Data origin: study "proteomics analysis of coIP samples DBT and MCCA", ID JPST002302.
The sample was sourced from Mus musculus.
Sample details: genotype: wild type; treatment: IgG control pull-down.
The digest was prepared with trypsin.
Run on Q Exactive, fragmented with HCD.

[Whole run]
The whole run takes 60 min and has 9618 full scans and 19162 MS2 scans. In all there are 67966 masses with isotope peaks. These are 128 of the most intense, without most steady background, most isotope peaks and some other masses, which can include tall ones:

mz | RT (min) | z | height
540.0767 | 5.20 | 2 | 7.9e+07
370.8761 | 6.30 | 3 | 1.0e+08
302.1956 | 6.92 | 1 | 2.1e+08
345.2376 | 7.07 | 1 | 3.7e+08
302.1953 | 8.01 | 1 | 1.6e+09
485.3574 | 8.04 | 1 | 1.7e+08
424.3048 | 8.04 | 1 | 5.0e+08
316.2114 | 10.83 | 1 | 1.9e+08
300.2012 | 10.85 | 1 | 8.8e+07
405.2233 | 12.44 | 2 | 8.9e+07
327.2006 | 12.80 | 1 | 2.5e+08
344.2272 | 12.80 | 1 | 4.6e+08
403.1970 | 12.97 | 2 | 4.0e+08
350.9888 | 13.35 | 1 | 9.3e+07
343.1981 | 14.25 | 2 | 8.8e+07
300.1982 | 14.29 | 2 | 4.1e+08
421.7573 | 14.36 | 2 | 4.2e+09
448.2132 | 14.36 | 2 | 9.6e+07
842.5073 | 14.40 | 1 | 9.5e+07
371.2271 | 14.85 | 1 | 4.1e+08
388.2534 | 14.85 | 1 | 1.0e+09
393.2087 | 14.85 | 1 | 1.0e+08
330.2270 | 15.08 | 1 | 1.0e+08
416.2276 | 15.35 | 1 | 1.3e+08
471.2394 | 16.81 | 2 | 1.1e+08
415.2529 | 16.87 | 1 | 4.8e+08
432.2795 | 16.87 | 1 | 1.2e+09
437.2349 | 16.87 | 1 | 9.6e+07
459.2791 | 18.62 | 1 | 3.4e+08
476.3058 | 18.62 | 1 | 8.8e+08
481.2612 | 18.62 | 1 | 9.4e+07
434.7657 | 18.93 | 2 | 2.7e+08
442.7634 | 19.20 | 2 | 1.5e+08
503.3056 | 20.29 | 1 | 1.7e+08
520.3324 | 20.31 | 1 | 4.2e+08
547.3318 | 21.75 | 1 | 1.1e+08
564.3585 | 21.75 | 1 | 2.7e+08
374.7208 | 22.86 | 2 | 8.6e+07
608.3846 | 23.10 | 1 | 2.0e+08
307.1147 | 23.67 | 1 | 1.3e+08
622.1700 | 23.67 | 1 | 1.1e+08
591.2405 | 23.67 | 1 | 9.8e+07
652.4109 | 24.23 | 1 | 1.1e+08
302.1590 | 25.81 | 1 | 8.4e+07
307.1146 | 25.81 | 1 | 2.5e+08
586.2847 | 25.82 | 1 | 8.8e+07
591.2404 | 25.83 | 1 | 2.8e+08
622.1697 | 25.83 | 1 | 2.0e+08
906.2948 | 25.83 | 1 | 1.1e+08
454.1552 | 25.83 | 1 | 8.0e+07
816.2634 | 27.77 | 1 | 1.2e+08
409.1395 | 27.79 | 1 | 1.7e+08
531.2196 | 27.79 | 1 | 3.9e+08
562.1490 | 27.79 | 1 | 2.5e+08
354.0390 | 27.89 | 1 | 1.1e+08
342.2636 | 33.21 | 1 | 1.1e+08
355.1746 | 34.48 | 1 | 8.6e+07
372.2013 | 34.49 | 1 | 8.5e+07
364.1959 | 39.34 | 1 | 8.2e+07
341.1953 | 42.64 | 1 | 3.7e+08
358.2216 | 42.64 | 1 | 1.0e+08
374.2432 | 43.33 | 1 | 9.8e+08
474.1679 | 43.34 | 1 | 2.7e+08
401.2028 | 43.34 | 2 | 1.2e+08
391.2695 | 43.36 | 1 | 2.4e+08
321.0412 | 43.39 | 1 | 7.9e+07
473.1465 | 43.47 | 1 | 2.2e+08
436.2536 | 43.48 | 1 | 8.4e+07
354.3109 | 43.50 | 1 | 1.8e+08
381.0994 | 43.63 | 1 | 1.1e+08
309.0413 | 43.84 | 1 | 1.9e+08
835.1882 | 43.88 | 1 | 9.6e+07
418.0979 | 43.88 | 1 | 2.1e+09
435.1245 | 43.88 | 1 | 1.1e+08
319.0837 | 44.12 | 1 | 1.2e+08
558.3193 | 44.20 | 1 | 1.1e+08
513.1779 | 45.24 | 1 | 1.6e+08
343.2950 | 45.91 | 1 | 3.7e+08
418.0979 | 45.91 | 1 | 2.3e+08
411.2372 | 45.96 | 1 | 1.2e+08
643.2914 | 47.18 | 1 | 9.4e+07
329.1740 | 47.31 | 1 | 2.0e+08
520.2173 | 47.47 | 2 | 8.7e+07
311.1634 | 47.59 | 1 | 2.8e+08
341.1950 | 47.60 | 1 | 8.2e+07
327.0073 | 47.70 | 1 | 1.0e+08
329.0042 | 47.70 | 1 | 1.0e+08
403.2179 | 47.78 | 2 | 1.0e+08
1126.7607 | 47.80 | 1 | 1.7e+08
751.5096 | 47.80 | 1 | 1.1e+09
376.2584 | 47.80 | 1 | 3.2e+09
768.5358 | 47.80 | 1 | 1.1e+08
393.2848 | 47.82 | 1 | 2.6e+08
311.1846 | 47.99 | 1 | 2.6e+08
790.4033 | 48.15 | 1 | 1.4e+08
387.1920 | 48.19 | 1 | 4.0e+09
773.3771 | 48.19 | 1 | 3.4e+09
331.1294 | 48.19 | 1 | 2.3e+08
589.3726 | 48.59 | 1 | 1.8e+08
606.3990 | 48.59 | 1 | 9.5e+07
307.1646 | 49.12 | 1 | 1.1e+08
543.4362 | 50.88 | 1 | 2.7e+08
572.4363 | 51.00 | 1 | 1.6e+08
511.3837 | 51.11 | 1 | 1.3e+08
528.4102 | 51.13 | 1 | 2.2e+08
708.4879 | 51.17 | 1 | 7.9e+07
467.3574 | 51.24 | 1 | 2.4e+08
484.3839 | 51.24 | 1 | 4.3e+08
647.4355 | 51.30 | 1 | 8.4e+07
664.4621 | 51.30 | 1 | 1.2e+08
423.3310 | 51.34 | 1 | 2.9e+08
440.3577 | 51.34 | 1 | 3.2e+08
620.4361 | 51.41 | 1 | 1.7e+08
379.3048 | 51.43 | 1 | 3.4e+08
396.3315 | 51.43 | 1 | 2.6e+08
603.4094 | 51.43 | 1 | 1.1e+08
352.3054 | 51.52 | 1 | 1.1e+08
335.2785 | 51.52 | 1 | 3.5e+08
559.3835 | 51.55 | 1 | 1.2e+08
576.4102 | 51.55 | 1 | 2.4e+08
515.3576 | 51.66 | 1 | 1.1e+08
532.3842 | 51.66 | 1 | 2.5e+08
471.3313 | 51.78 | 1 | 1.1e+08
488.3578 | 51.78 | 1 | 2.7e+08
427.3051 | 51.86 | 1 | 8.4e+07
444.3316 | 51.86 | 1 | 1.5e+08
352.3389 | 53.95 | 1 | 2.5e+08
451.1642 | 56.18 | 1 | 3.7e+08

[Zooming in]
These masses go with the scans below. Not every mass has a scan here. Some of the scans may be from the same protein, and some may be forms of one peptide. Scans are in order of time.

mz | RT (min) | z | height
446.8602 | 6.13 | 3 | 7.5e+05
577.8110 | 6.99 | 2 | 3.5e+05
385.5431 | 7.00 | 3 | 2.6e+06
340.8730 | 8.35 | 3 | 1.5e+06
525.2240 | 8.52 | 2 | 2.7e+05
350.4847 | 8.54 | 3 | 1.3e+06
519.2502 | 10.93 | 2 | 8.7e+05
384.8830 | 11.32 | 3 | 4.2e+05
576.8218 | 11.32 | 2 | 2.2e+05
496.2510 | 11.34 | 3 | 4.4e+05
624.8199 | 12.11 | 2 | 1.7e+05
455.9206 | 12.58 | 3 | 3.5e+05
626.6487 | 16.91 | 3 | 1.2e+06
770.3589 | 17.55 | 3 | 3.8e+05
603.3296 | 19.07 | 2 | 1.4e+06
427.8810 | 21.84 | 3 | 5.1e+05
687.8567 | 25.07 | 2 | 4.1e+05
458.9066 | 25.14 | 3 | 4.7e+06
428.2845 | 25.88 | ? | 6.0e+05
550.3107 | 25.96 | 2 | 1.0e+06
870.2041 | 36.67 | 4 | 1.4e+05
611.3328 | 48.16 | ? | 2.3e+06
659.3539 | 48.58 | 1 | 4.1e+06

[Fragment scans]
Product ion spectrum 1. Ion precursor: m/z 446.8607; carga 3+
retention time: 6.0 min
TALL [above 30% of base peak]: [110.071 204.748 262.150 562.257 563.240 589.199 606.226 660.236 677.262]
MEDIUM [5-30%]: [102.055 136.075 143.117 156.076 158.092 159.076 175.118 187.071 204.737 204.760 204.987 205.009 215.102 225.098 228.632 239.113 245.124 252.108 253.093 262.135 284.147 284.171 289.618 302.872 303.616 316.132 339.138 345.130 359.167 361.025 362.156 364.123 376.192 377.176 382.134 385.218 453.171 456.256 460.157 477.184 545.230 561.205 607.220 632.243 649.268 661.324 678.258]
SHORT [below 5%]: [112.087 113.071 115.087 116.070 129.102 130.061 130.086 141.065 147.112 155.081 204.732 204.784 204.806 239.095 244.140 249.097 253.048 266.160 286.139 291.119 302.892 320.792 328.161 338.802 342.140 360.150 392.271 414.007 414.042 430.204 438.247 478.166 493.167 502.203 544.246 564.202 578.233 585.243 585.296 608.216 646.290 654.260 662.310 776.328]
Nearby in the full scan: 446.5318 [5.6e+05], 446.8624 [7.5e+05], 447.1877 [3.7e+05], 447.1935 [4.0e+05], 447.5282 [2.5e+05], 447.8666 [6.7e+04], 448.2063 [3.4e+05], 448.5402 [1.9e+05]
First choice: no peptide assigned

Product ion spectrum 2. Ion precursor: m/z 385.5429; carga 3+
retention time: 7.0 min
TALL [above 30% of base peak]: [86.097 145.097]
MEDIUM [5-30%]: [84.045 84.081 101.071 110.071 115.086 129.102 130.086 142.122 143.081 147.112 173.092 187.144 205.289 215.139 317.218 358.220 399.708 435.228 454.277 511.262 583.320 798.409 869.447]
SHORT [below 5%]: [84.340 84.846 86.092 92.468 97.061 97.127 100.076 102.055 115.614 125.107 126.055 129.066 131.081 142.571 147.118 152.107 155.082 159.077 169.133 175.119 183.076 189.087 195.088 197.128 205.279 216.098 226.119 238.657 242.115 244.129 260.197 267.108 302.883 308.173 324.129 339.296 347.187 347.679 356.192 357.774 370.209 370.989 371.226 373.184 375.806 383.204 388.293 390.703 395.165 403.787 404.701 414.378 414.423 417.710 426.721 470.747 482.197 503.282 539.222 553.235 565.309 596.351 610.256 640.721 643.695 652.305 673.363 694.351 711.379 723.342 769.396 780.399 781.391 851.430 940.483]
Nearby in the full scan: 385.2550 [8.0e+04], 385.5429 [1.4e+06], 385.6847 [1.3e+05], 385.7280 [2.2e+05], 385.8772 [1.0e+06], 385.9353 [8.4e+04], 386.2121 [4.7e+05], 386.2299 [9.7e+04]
First choice: ITAASQEHGLK
Conf.: 99%
Other contenders: none found
Protein: Large ribosomal subunit protein bL20m (Mrpl20, Q9CQL4)
Ions assigned: 86.097 is Imm-L/I | 145.097 is int. TA-CO | 173.092 is int. TA | 798.409 is y_7 | 187.144 is a_2 | 869.447 is y_8 | 84.081 is Imm-K-NH3 | 130.086 is y_1-NH3 | 147.112 is y_1 | 115.086 is int. AA-CO | 129.102 is y_1-H2O | 143.081 is int. AA | 454.277 is y_4 | 399.708 is y_7++ | 583.320 is y_5 | 435.228 is y_8++ | 317.218 is y_3 | 101.071 is Imm-Q | 84.045 is Imm-E-H2O | 215.139 is b_2 | 110.071 is Imm-H | 711.379 is y_6 | 155.082 is int. TA-H2O | 694.351 is y_6-NH3 | 197.128 is b_2-H2O | 260.197 is y_2 | 131.081 is int. AS-CO | 244.129 is int. TAA | 565.309 is y_5-H2O | 195.088 is int. HG | 347.187 is y_6-H2O++ | 470.747 is y_9++ | 226.119 is int. TAA-H2O | 267.108 is int. EH | 216.098 is int. SQ | 324.129 is int. EHG | 102.055 is Imm-E | 347.679 is y_6-NH3++ | 159.077 is int. AS | 390.703 is y_7-H2O++ | 780.399 is y_7-H2O | 781.391 is y_7-NH3 | 940.483 is y_9 | 482.197 is int. SQEH | 851.430 is y_8-H2O | 356.192 is y_6++ | 395.165 is int. QEH | 308.173 is int. HGL

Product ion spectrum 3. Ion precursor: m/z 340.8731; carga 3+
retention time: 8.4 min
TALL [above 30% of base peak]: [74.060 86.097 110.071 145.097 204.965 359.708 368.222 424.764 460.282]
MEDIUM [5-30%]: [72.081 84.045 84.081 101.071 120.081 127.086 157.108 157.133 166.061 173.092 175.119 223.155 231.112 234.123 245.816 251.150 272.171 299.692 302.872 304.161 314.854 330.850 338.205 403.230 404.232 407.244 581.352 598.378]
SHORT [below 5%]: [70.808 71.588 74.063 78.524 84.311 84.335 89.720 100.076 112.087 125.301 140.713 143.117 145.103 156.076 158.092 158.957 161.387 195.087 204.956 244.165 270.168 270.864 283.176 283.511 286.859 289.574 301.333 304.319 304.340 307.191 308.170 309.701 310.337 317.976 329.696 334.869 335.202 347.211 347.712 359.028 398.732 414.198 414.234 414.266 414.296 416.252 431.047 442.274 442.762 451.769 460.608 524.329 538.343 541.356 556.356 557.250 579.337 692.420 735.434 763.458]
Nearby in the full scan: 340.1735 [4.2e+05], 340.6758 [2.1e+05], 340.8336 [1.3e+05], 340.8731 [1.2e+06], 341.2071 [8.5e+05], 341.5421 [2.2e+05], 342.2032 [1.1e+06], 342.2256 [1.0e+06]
First choice: TALHGLRPR
Conf.: 99%
Other contenders: none found
Protein: Large ribosomal subunit protein mL43 (Mrpl43, Q5RL20)
Ions assigned: 368.222 is y_6++ | 145.097 is a_2 | 424.764 is y_7++ | 74.060 is a_1 | 460.282 is y_8++ | 110.071 is Imm-H | 86.097 is Imm-L/I | 359.708 is y_6-NH3++ | 581.352 is y_5-NH3 | 173.092 is b_2 | 251.150 is int. LH | 175.119 is y_1 | 598.378 is y_5 | 299.692 is y_5++ | 245.816 is y_6+++ | 272.171 is y_2 | 157.108 is y_1-H2O | 223.155 is int. LH-CO | 195.087 is int. HG | 307.191 is y_8+++ | 283.511 is y_7+++ | 308.170 is int. LHG | 416.252 is y_7-NH3++ | 334.869 is precursor-H2O+++ | 112.087 is Imm-R-NH3 | 735.434 is y_6 | 451.769 is y_8-NH3++ | 541.356 is y_4 | 524.329 is y_4-NH3 | 158.092 is y_1-NH3

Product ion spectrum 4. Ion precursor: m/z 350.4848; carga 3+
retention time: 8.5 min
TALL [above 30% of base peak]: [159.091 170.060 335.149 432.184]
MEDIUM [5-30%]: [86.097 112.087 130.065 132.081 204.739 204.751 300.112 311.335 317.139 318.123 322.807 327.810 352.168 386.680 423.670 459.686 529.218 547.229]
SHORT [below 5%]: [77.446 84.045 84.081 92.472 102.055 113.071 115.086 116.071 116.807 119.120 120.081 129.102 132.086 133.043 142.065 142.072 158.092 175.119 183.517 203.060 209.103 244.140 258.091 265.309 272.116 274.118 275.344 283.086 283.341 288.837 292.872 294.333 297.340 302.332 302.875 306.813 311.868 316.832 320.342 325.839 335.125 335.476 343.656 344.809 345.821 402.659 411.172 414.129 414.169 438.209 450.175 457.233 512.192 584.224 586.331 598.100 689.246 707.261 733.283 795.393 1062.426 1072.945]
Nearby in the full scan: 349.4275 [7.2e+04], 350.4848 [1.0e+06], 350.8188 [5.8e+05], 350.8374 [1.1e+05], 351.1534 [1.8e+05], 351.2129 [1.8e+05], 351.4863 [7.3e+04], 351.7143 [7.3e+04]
First choice: WC[Carbamidomethyl]RPDC[Carbamidomethyl]R
Conf.: 99%
Other contenders: none found
Protein: Keratin-associated protein 9-3 (Krtap9-3, Q3V2C1) (or a close relative), a common contaminant
Ions assigned: 335.149 is y_2 | 432.184 is y_6++ | 159.091 is Imm-W | 529.218 is y_4-H2O | 547.229 is y_4 | 317.139 is y_2-H2O | 112.087 is Imm-R-NH3 | 423.670 is y_6-NH3++ | 318.123 is y_2-NH3 | 352.168 is y_5++ | 175.119 is y_1 | 344.809 is precursor-NH3+++ | 133.043 is Imm-C(cam) | 158.092 is y_1-NH3 | 274.118 is y_4++ | 343.656 is y_5-NH3++ | 450.175 is y_3

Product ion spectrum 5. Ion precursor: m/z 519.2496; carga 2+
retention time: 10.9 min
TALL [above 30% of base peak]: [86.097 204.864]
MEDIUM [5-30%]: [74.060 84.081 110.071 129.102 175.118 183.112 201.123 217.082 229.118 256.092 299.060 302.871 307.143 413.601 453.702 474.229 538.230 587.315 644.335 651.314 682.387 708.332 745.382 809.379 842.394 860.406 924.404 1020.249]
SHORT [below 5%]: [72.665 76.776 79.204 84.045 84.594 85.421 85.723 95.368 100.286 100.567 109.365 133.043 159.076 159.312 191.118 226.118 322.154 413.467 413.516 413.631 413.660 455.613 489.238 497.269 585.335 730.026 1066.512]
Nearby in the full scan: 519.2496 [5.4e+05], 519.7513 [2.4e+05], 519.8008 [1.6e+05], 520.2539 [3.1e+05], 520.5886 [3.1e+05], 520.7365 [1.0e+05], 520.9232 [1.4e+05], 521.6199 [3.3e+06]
First choice: IDTGLSEM[Oxidation]R
Conf.: 99%
Other contenders: none found
Protein: Alpha-crystallin B chain (Cryab, P23927)
Ions assigned: 86.097 is Imm-L/I | 745.382 is y_7-CH4SO | 538.230 is y_4 | 229.118 is b_2 | 201.123 is a_2 | 860.406 is y_8-CH4SO | 474.229 is y_4-CH4SO | 644.335 is y_6-CH4SO | 708.332 is y_6 | 924.404 is y_8 | 809.379 is y_7 | 175.118 is y_1 | 587.315 is y_5-CH4SO | 74.060 is Imm-T | 651.314 is y_5 | 453.702 is y_8-H2O++ | 84.045 is Imm-E-H2O | 322.154 is y_2

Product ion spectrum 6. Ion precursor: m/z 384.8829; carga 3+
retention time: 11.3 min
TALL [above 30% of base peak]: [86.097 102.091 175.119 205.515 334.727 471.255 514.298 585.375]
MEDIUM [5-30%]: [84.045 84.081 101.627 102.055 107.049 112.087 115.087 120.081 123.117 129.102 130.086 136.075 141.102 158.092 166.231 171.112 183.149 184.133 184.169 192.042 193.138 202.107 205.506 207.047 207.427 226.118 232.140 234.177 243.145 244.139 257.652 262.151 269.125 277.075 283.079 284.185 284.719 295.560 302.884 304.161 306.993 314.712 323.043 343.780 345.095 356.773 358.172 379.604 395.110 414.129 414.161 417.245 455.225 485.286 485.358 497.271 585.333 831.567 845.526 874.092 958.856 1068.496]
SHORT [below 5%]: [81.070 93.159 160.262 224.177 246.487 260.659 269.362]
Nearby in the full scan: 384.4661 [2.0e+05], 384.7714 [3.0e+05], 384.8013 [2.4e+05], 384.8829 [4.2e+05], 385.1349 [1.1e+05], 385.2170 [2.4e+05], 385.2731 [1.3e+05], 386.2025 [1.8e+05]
First choice: NKDLPAPIER
Conf.: 99%
Other contenders: none found
Protein: Immunoglobulin heavy constant gamma 2A (Ighg2a, P01865) (or a close relative)
Ions assigned: 514.298 is y_4 | 86.097 is Imm-L/I | 471.255 is b_4 | 175.119 is y_1 | 257.652 is y_4++ | 84.081 is Imm-K-NH3 | 417.245 is y_3 | 304.161 is y_2 | 112.087 is Imm-R-NH3 | 84.045 is Imm-E-H2O | 497.271 is y_4-NH3 | 358.172 is b_3 | 158.092 is y_1-NH3 | 243.145 is b_2 | 102.055 is Imm-E | 585.333 is y_5 | 226.118 is b_2-NH3

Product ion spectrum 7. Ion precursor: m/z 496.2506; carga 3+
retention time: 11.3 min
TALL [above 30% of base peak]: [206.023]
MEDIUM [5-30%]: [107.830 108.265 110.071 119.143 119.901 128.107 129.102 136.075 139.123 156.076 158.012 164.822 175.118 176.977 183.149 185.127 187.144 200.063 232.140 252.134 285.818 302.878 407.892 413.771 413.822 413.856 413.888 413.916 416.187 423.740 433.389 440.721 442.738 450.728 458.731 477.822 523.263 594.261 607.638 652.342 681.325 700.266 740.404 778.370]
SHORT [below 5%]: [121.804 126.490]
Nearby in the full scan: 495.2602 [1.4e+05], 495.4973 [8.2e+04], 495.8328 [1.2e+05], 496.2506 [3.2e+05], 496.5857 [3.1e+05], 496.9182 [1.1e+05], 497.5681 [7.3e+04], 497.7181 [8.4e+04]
First choice: VNGAHVEPASGFSGR selected as M+2
Conf.: 60%
Other contenders: anything else - 40%
Protein: Polycomb group protein ASXL1 (Asxl1, P59598), if the peptide is right
Ions assigned: 110.071 is Imm-H | 778.370 is y_8 | 523.263 is y_5 | 232.140 is y_2 | 681.325 is y_7 | 175.118 is y_1

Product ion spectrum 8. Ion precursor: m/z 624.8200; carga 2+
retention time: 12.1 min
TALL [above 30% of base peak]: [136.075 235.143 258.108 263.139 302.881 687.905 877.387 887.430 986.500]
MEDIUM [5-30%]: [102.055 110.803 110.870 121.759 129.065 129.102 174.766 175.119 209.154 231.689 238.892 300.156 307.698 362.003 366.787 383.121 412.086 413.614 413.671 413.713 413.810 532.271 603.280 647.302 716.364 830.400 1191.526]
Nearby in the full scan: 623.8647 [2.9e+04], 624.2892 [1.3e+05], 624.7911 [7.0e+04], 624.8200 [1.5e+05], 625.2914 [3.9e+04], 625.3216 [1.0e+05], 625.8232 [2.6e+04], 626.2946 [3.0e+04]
First choice: VYVGNLGNNGNK
Conf.: 90%
Other contenders: none found
Protein: Serine/arginine-rich splicing factor 3 (Srsf3, P84104)
Ions assigned: 235.143 is a_2 | 136.075 is Imm-Y | 263.139 is b_2 | 887.430 is y_9 | 986.500 is y_10 | 603.280 is y_6 | 716.364 is y_7 | 129.102 is y_1-H2O | 830.400 is y_8

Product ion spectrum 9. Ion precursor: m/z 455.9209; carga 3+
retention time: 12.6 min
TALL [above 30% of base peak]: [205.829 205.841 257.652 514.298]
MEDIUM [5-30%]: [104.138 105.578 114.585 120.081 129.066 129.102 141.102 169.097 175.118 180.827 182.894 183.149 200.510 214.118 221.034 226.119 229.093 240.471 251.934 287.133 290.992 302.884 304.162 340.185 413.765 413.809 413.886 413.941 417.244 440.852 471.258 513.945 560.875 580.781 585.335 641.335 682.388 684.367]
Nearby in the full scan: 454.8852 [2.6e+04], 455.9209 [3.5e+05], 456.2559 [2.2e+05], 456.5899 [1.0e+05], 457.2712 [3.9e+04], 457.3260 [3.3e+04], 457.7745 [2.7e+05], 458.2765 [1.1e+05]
Against scan 6, this peptide measures about 213.11 Da heavier. Recurring here: scan 6's y_1, y_2, y_3, y_4, y_4++ and y_5. Moved by the same mass: scan 6's b_4 to 684.367 (b_6 here).
First choice: VNNKDLPAPIER
Conf.: 99%
Other contenders: none found
Protein: Immunoglobulin heavy constant gamma 2A (Ighg2a, P01865) (or a close relative)
Ions assigned: 514.298 is y_4 | 257.652 is y_4++ | 175.118 is y_1 | 682.388 is y_6 | 417.244 is y_3 | 585.335 is y_5 | 684.367 is b_6 | 287.133 is y_2-NH3 | 214.118 is b_2 | 304.162 is y_2 | 471.258 is int. NKDL | 340.185 is int. PIE

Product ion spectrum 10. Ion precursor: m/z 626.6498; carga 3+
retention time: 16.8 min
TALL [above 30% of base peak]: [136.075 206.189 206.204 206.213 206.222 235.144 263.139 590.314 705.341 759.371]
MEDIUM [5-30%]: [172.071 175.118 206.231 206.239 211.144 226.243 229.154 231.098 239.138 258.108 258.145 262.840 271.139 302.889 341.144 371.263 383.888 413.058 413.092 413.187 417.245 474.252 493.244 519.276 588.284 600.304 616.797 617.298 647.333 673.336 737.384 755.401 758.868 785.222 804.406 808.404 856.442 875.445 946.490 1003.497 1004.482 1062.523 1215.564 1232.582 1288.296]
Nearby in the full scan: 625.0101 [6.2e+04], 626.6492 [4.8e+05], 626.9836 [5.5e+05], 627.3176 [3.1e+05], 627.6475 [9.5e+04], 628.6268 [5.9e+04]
First choice: VYVGNLGNN[Deamidated]GNKTELER
Conf.: 85%
Other contenders: VYVGNLGN[Deamidated]NGNKTELER - 10%
Protein: Serine/arginine-rich splicing factor 3 (Srsf3, P84104)
Ions assigned, taking the likeliest candidate: 136.075 is Imm-Y | 235.144 is a_2 | 263.139 is b_2 | 759.371 is y_14++ isotope | 1232.582 is y_11 | 758.868 is y_14++ | 175.118 is y_1 | 271.139 is int. VGN | 647.333 is y_5 | 946.490 is y_8 | 808.404 is y_15++ | 1215.564 is y_11-NH3 | 673.336 is y_12++ | 617.298 is y_11++ isotope | 616.797 is y_11++ | 417.245 is y_3 | 588.284 is y_10++

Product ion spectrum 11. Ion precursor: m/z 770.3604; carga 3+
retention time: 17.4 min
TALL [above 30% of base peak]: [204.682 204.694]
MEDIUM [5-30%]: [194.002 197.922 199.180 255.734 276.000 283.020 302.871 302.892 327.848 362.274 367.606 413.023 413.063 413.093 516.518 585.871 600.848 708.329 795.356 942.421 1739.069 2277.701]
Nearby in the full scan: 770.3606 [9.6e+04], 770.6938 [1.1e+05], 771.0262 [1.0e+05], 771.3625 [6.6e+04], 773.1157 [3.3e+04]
First choice: not identified

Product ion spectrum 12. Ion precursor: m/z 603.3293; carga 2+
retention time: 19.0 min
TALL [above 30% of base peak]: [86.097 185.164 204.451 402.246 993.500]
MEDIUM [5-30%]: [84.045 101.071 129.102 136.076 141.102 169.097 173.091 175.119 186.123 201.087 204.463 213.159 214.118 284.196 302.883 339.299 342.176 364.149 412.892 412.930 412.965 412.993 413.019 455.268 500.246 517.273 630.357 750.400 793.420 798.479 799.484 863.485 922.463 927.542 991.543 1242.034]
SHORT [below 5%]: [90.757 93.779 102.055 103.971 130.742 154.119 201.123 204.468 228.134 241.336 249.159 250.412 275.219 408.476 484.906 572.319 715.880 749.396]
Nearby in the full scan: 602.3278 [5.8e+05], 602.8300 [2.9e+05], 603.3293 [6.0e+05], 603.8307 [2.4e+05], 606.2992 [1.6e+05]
First choice: IVAEYLN[Deamidated]GAVR
Conf.: 99%
Other contenders: none found
Protein: Large ribosomal subunit protein mL43 (Mrpl43, Q99N89)
Ions assigned: 86.097 is Imm-L/I | 185.164 is a_2 | 993.500 is y_9 | 402.246 is y_4 | 213.159 is b_2 | 517.273 is y_5 | 793.420 is y_7 | 630.357 is y_6 | 922.463 is y_8 | 201.087 is int. AE | 175.119 is y_1 | 284.196 is b_3 | 364.149 is int. AEY | 173.091 is int. AE-CO | 84.045 is Imm-E-H2O | 136.076 is Imm-Y | 500.246 is y_5-NH3 | 102.055 is Imm-E | 228.134 is int. GAV

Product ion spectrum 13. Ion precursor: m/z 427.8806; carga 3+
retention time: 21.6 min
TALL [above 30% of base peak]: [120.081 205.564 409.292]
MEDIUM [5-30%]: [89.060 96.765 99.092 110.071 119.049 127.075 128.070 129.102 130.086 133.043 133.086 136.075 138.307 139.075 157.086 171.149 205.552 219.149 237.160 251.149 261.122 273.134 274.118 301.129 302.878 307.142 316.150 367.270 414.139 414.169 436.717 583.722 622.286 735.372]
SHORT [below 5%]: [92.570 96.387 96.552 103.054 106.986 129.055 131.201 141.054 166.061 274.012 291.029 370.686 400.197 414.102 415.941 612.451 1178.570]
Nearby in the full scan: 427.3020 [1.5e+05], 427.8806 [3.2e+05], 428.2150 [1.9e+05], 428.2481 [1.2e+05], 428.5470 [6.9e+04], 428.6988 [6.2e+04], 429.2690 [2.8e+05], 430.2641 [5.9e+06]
First choice: unassigned

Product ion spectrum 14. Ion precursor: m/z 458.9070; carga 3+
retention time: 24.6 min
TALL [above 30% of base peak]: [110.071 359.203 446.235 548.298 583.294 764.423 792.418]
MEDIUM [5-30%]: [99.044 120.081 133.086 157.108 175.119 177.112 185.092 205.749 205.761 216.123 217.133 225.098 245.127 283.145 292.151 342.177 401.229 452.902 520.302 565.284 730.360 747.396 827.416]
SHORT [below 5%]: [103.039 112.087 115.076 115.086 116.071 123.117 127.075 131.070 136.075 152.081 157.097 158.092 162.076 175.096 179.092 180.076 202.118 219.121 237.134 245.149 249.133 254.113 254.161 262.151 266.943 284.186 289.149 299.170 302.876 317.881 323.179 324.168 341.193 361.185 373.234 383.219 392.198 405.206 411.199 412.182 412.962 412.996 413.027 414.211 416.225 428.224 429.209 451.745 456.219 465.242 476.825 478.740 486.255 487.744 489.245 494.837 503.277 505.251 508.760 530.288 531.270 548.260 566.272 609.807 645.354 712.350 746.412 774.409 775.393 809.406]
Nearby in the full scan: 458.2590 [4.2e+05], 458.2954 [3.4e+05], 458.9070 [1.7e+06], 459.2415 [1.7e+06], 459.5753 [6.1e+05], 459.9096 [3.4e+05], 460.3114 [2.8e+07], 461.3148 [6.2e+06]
First choice: RPFFPFHSPSR
Conf.: 99%
Other contenders: none found
Protein: Alpha-crystallin B chain (Cryab, P23927)
Ions assigned: 110.071 is Imm-H | 548.298 is b_4 | 446.235 is y_4 | 764.423 is a_6 | 359.203 is y_3 | 583.294 is y_5 | 792.418 is b_6 | 120.081 is Imm-F | 401.229 is b_3 | 520.302 is a_4 | 175.119 is y_1 | 283.145 is y_5-H2O++ | 565.284 is y_5-H2O | 292.151 is y_5++ | 342.177 is y_3-NH3 | 730.360 is y_6 | 225.098 is int. HS | 827.416 is y_7 | 245.127 is y_2-NH3 | 452.902 is precursor-H2O+++ | 157.108 is y_1-H2O | 185.092 is int. SP | 428.224 is y_4-H2O | 254.161 is b_2 | 157.097 is int. SP-CO | 429.209 is y_4-NH3 | 112.087 is Imm-R-NH3 | 531.270 is b_4-NH3 | 645.354 is b_5 | 341.193 is y_3-H2O | 465.242 is b_7++ | 383.219 is b_3-H2O | 262.151 is y_2 | 508.760 is b_8++ | 323.179 is b_5++ | 775.393 is b_6-NH3 | 392.198 is int. PFF | 774.409 is b_6-H2O | 478.740 is y_8-H2O++ | 414.211 is y_7++ | 530.288 is b_4-H2O | 487.744 is y_8++ | 158.092 is y_1-NH3 | 373.234 is a_3 | 809.406 is y_7-H2O | 566.272 is y_5-NH3 | 237.134 is b_2-NH3 | 712.350 is y_6-H2O | 405.206 is y_7-H2O++ | 609.807 is y_10++

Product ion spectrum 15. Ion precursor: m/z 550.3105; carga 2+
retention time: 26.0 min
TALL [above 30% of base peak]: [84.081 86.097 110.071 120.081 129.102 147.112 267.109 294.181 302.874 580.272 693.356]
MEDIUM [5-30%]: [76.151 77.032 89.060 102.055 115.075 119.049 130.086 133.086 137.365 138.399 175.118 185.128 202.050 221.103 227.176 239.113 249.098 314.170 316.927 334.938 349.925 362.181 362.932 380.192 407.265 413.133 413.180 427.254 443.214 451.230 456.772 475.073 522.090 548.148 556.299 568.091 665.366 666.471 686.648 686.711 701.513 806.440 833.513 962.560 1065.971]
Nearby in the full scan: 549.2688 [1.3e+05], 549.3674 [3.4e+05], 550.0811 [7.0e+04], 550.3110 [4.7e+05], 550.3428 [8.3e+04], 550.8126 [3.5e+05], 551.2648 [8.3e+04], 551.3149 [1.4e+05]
First choice: HELAEIIFK
Conf.: 99%
Other contenders: none found
Protein: Small ribosomal subunit protein uS17m (Mrps17, Q9CQE3)
Ions assigned: 110.071 is Imm-H | 86.097 is Imm-L/I | 120.081 is Imm-F | 693.356 is b_6 | 580.272 is b_5 | 294.181 is y_2 | 267.109 is b_2 | 147.112 is y_1 | 129.102 is y_1-H2O | 84.081 is Imm-K-NH3 | 239.113 is a_2 | 314.170 is int. ELA | 380.192 is b_3 | 427.254 is int. LAEI | 362.181 is b_3-H2O | 130.086 is y_1-NH3 | 833.513 is y_7 | 806.440 is b_7 | 443.214 is int. ELAE | 249.098 is b_2-H2O | 227.176 is int. II | 407.265 is y_3 | 451.230 is b_4 | 962.560 is y_8 | 185.128 is int. LA | 665.366 is a_6 | 102.055 is Imm-E

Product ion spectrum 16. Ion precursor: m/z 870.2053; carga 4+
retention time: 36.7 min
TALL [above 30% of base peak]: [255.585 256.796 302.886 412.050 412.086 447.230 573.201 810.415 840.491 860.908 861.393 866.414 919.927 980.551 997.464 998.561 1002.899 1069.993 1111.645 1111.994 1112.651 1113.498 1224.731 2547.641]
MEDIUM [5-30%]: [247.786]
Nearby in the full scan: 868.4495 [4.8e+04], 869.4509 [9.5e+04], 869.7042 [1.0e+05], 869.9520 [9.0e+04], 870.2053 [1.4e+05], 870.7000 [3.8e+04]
First choice: no confident match

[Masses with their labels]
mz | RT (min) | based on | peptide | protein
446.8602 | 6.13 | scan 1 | unlabelled | -
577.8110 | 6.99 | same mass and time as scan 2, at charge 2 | ITAASQEHGLK | Mrpl20
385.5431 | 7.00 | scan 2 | ITAASQEHGLK | Mrpl20
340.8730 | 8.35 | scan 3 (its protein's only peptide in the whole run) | TALHGLRPR | Mrpl43 (rests on one peptide)
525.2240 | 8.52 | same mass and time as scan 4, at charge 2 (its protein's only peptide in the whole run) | WC[Carbamidomethyl]RPDC[Carbamidomethyl]R | Krtap9-3 (or a close relative), a contaminant (rests on one peptide)
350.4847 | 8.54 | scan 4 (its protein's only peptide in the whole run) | WC[Carbamidomethyl]RPDC[Carbamidomethyl]R | Krtap9-3 (or a close relative), a contaminant (rests on one peptide)
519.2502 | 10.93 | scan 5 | IDTGLSEM[Oxidation]R | Cryab
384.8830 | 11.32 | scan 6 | NKDLPAPIER | Ighg2a (or a close relative)
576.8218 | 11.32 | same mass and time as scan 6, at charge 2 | NKDLPAPIER | Ighg2a (or a close relative)
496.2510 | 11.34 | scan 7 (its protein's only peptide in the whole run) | VNGAHVEPASGFSGR selected as M+2 (uncertain) | Asxl1, if the peptide is right (rests on one peptide)
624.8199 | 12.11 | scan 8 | VYVGNLGNNGNK | Srsf3
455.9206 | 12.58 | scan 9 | VNNKDLPAPIER | Ighg2a (or a close relative)
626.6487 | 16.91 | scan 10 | VYVGNLGNN[Deamidated]GNKTELER (site uncertain) | Srsf3
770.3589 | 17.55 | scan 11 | unlabelled | -
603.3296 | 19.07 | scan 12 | IVAEYLN[Deamidated]GAVR | Mrpl43
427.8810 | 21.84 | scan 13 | unlabelled | -
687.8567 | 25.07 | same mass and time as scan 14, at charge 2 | RPFFPFHSPSR | Cryab
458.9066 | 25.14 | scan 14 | RPFFPFHSPSR | Cryab
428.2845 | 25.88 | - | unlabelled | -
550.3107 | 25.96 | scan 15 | HELAEIIFK | Mrps17
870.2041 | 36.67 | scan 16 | unlabelled | -
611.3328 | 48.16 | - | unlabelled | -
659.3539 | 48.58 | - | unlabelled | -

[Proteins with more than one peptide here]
- Scans 5 and 14: 2 peptides of Alpha-crystallin B chain (Cryab, P23927). These scans cover residues 12-22 and 61-69 of its 175 residues.
- Scans 6 and 9: 2 peptides of Immunoglobulin heavy constant gamma 2A (Ighg2a, P01865). These scans cover residues 205-216 of its 398 residues. Each could also come from a close relative.
- Scans 8 and 10: 2 peptides of Serine/arginine-rich splicing factor 3 (Srsf3, P84104). These scans cover residues 12-28 of its 164 residues.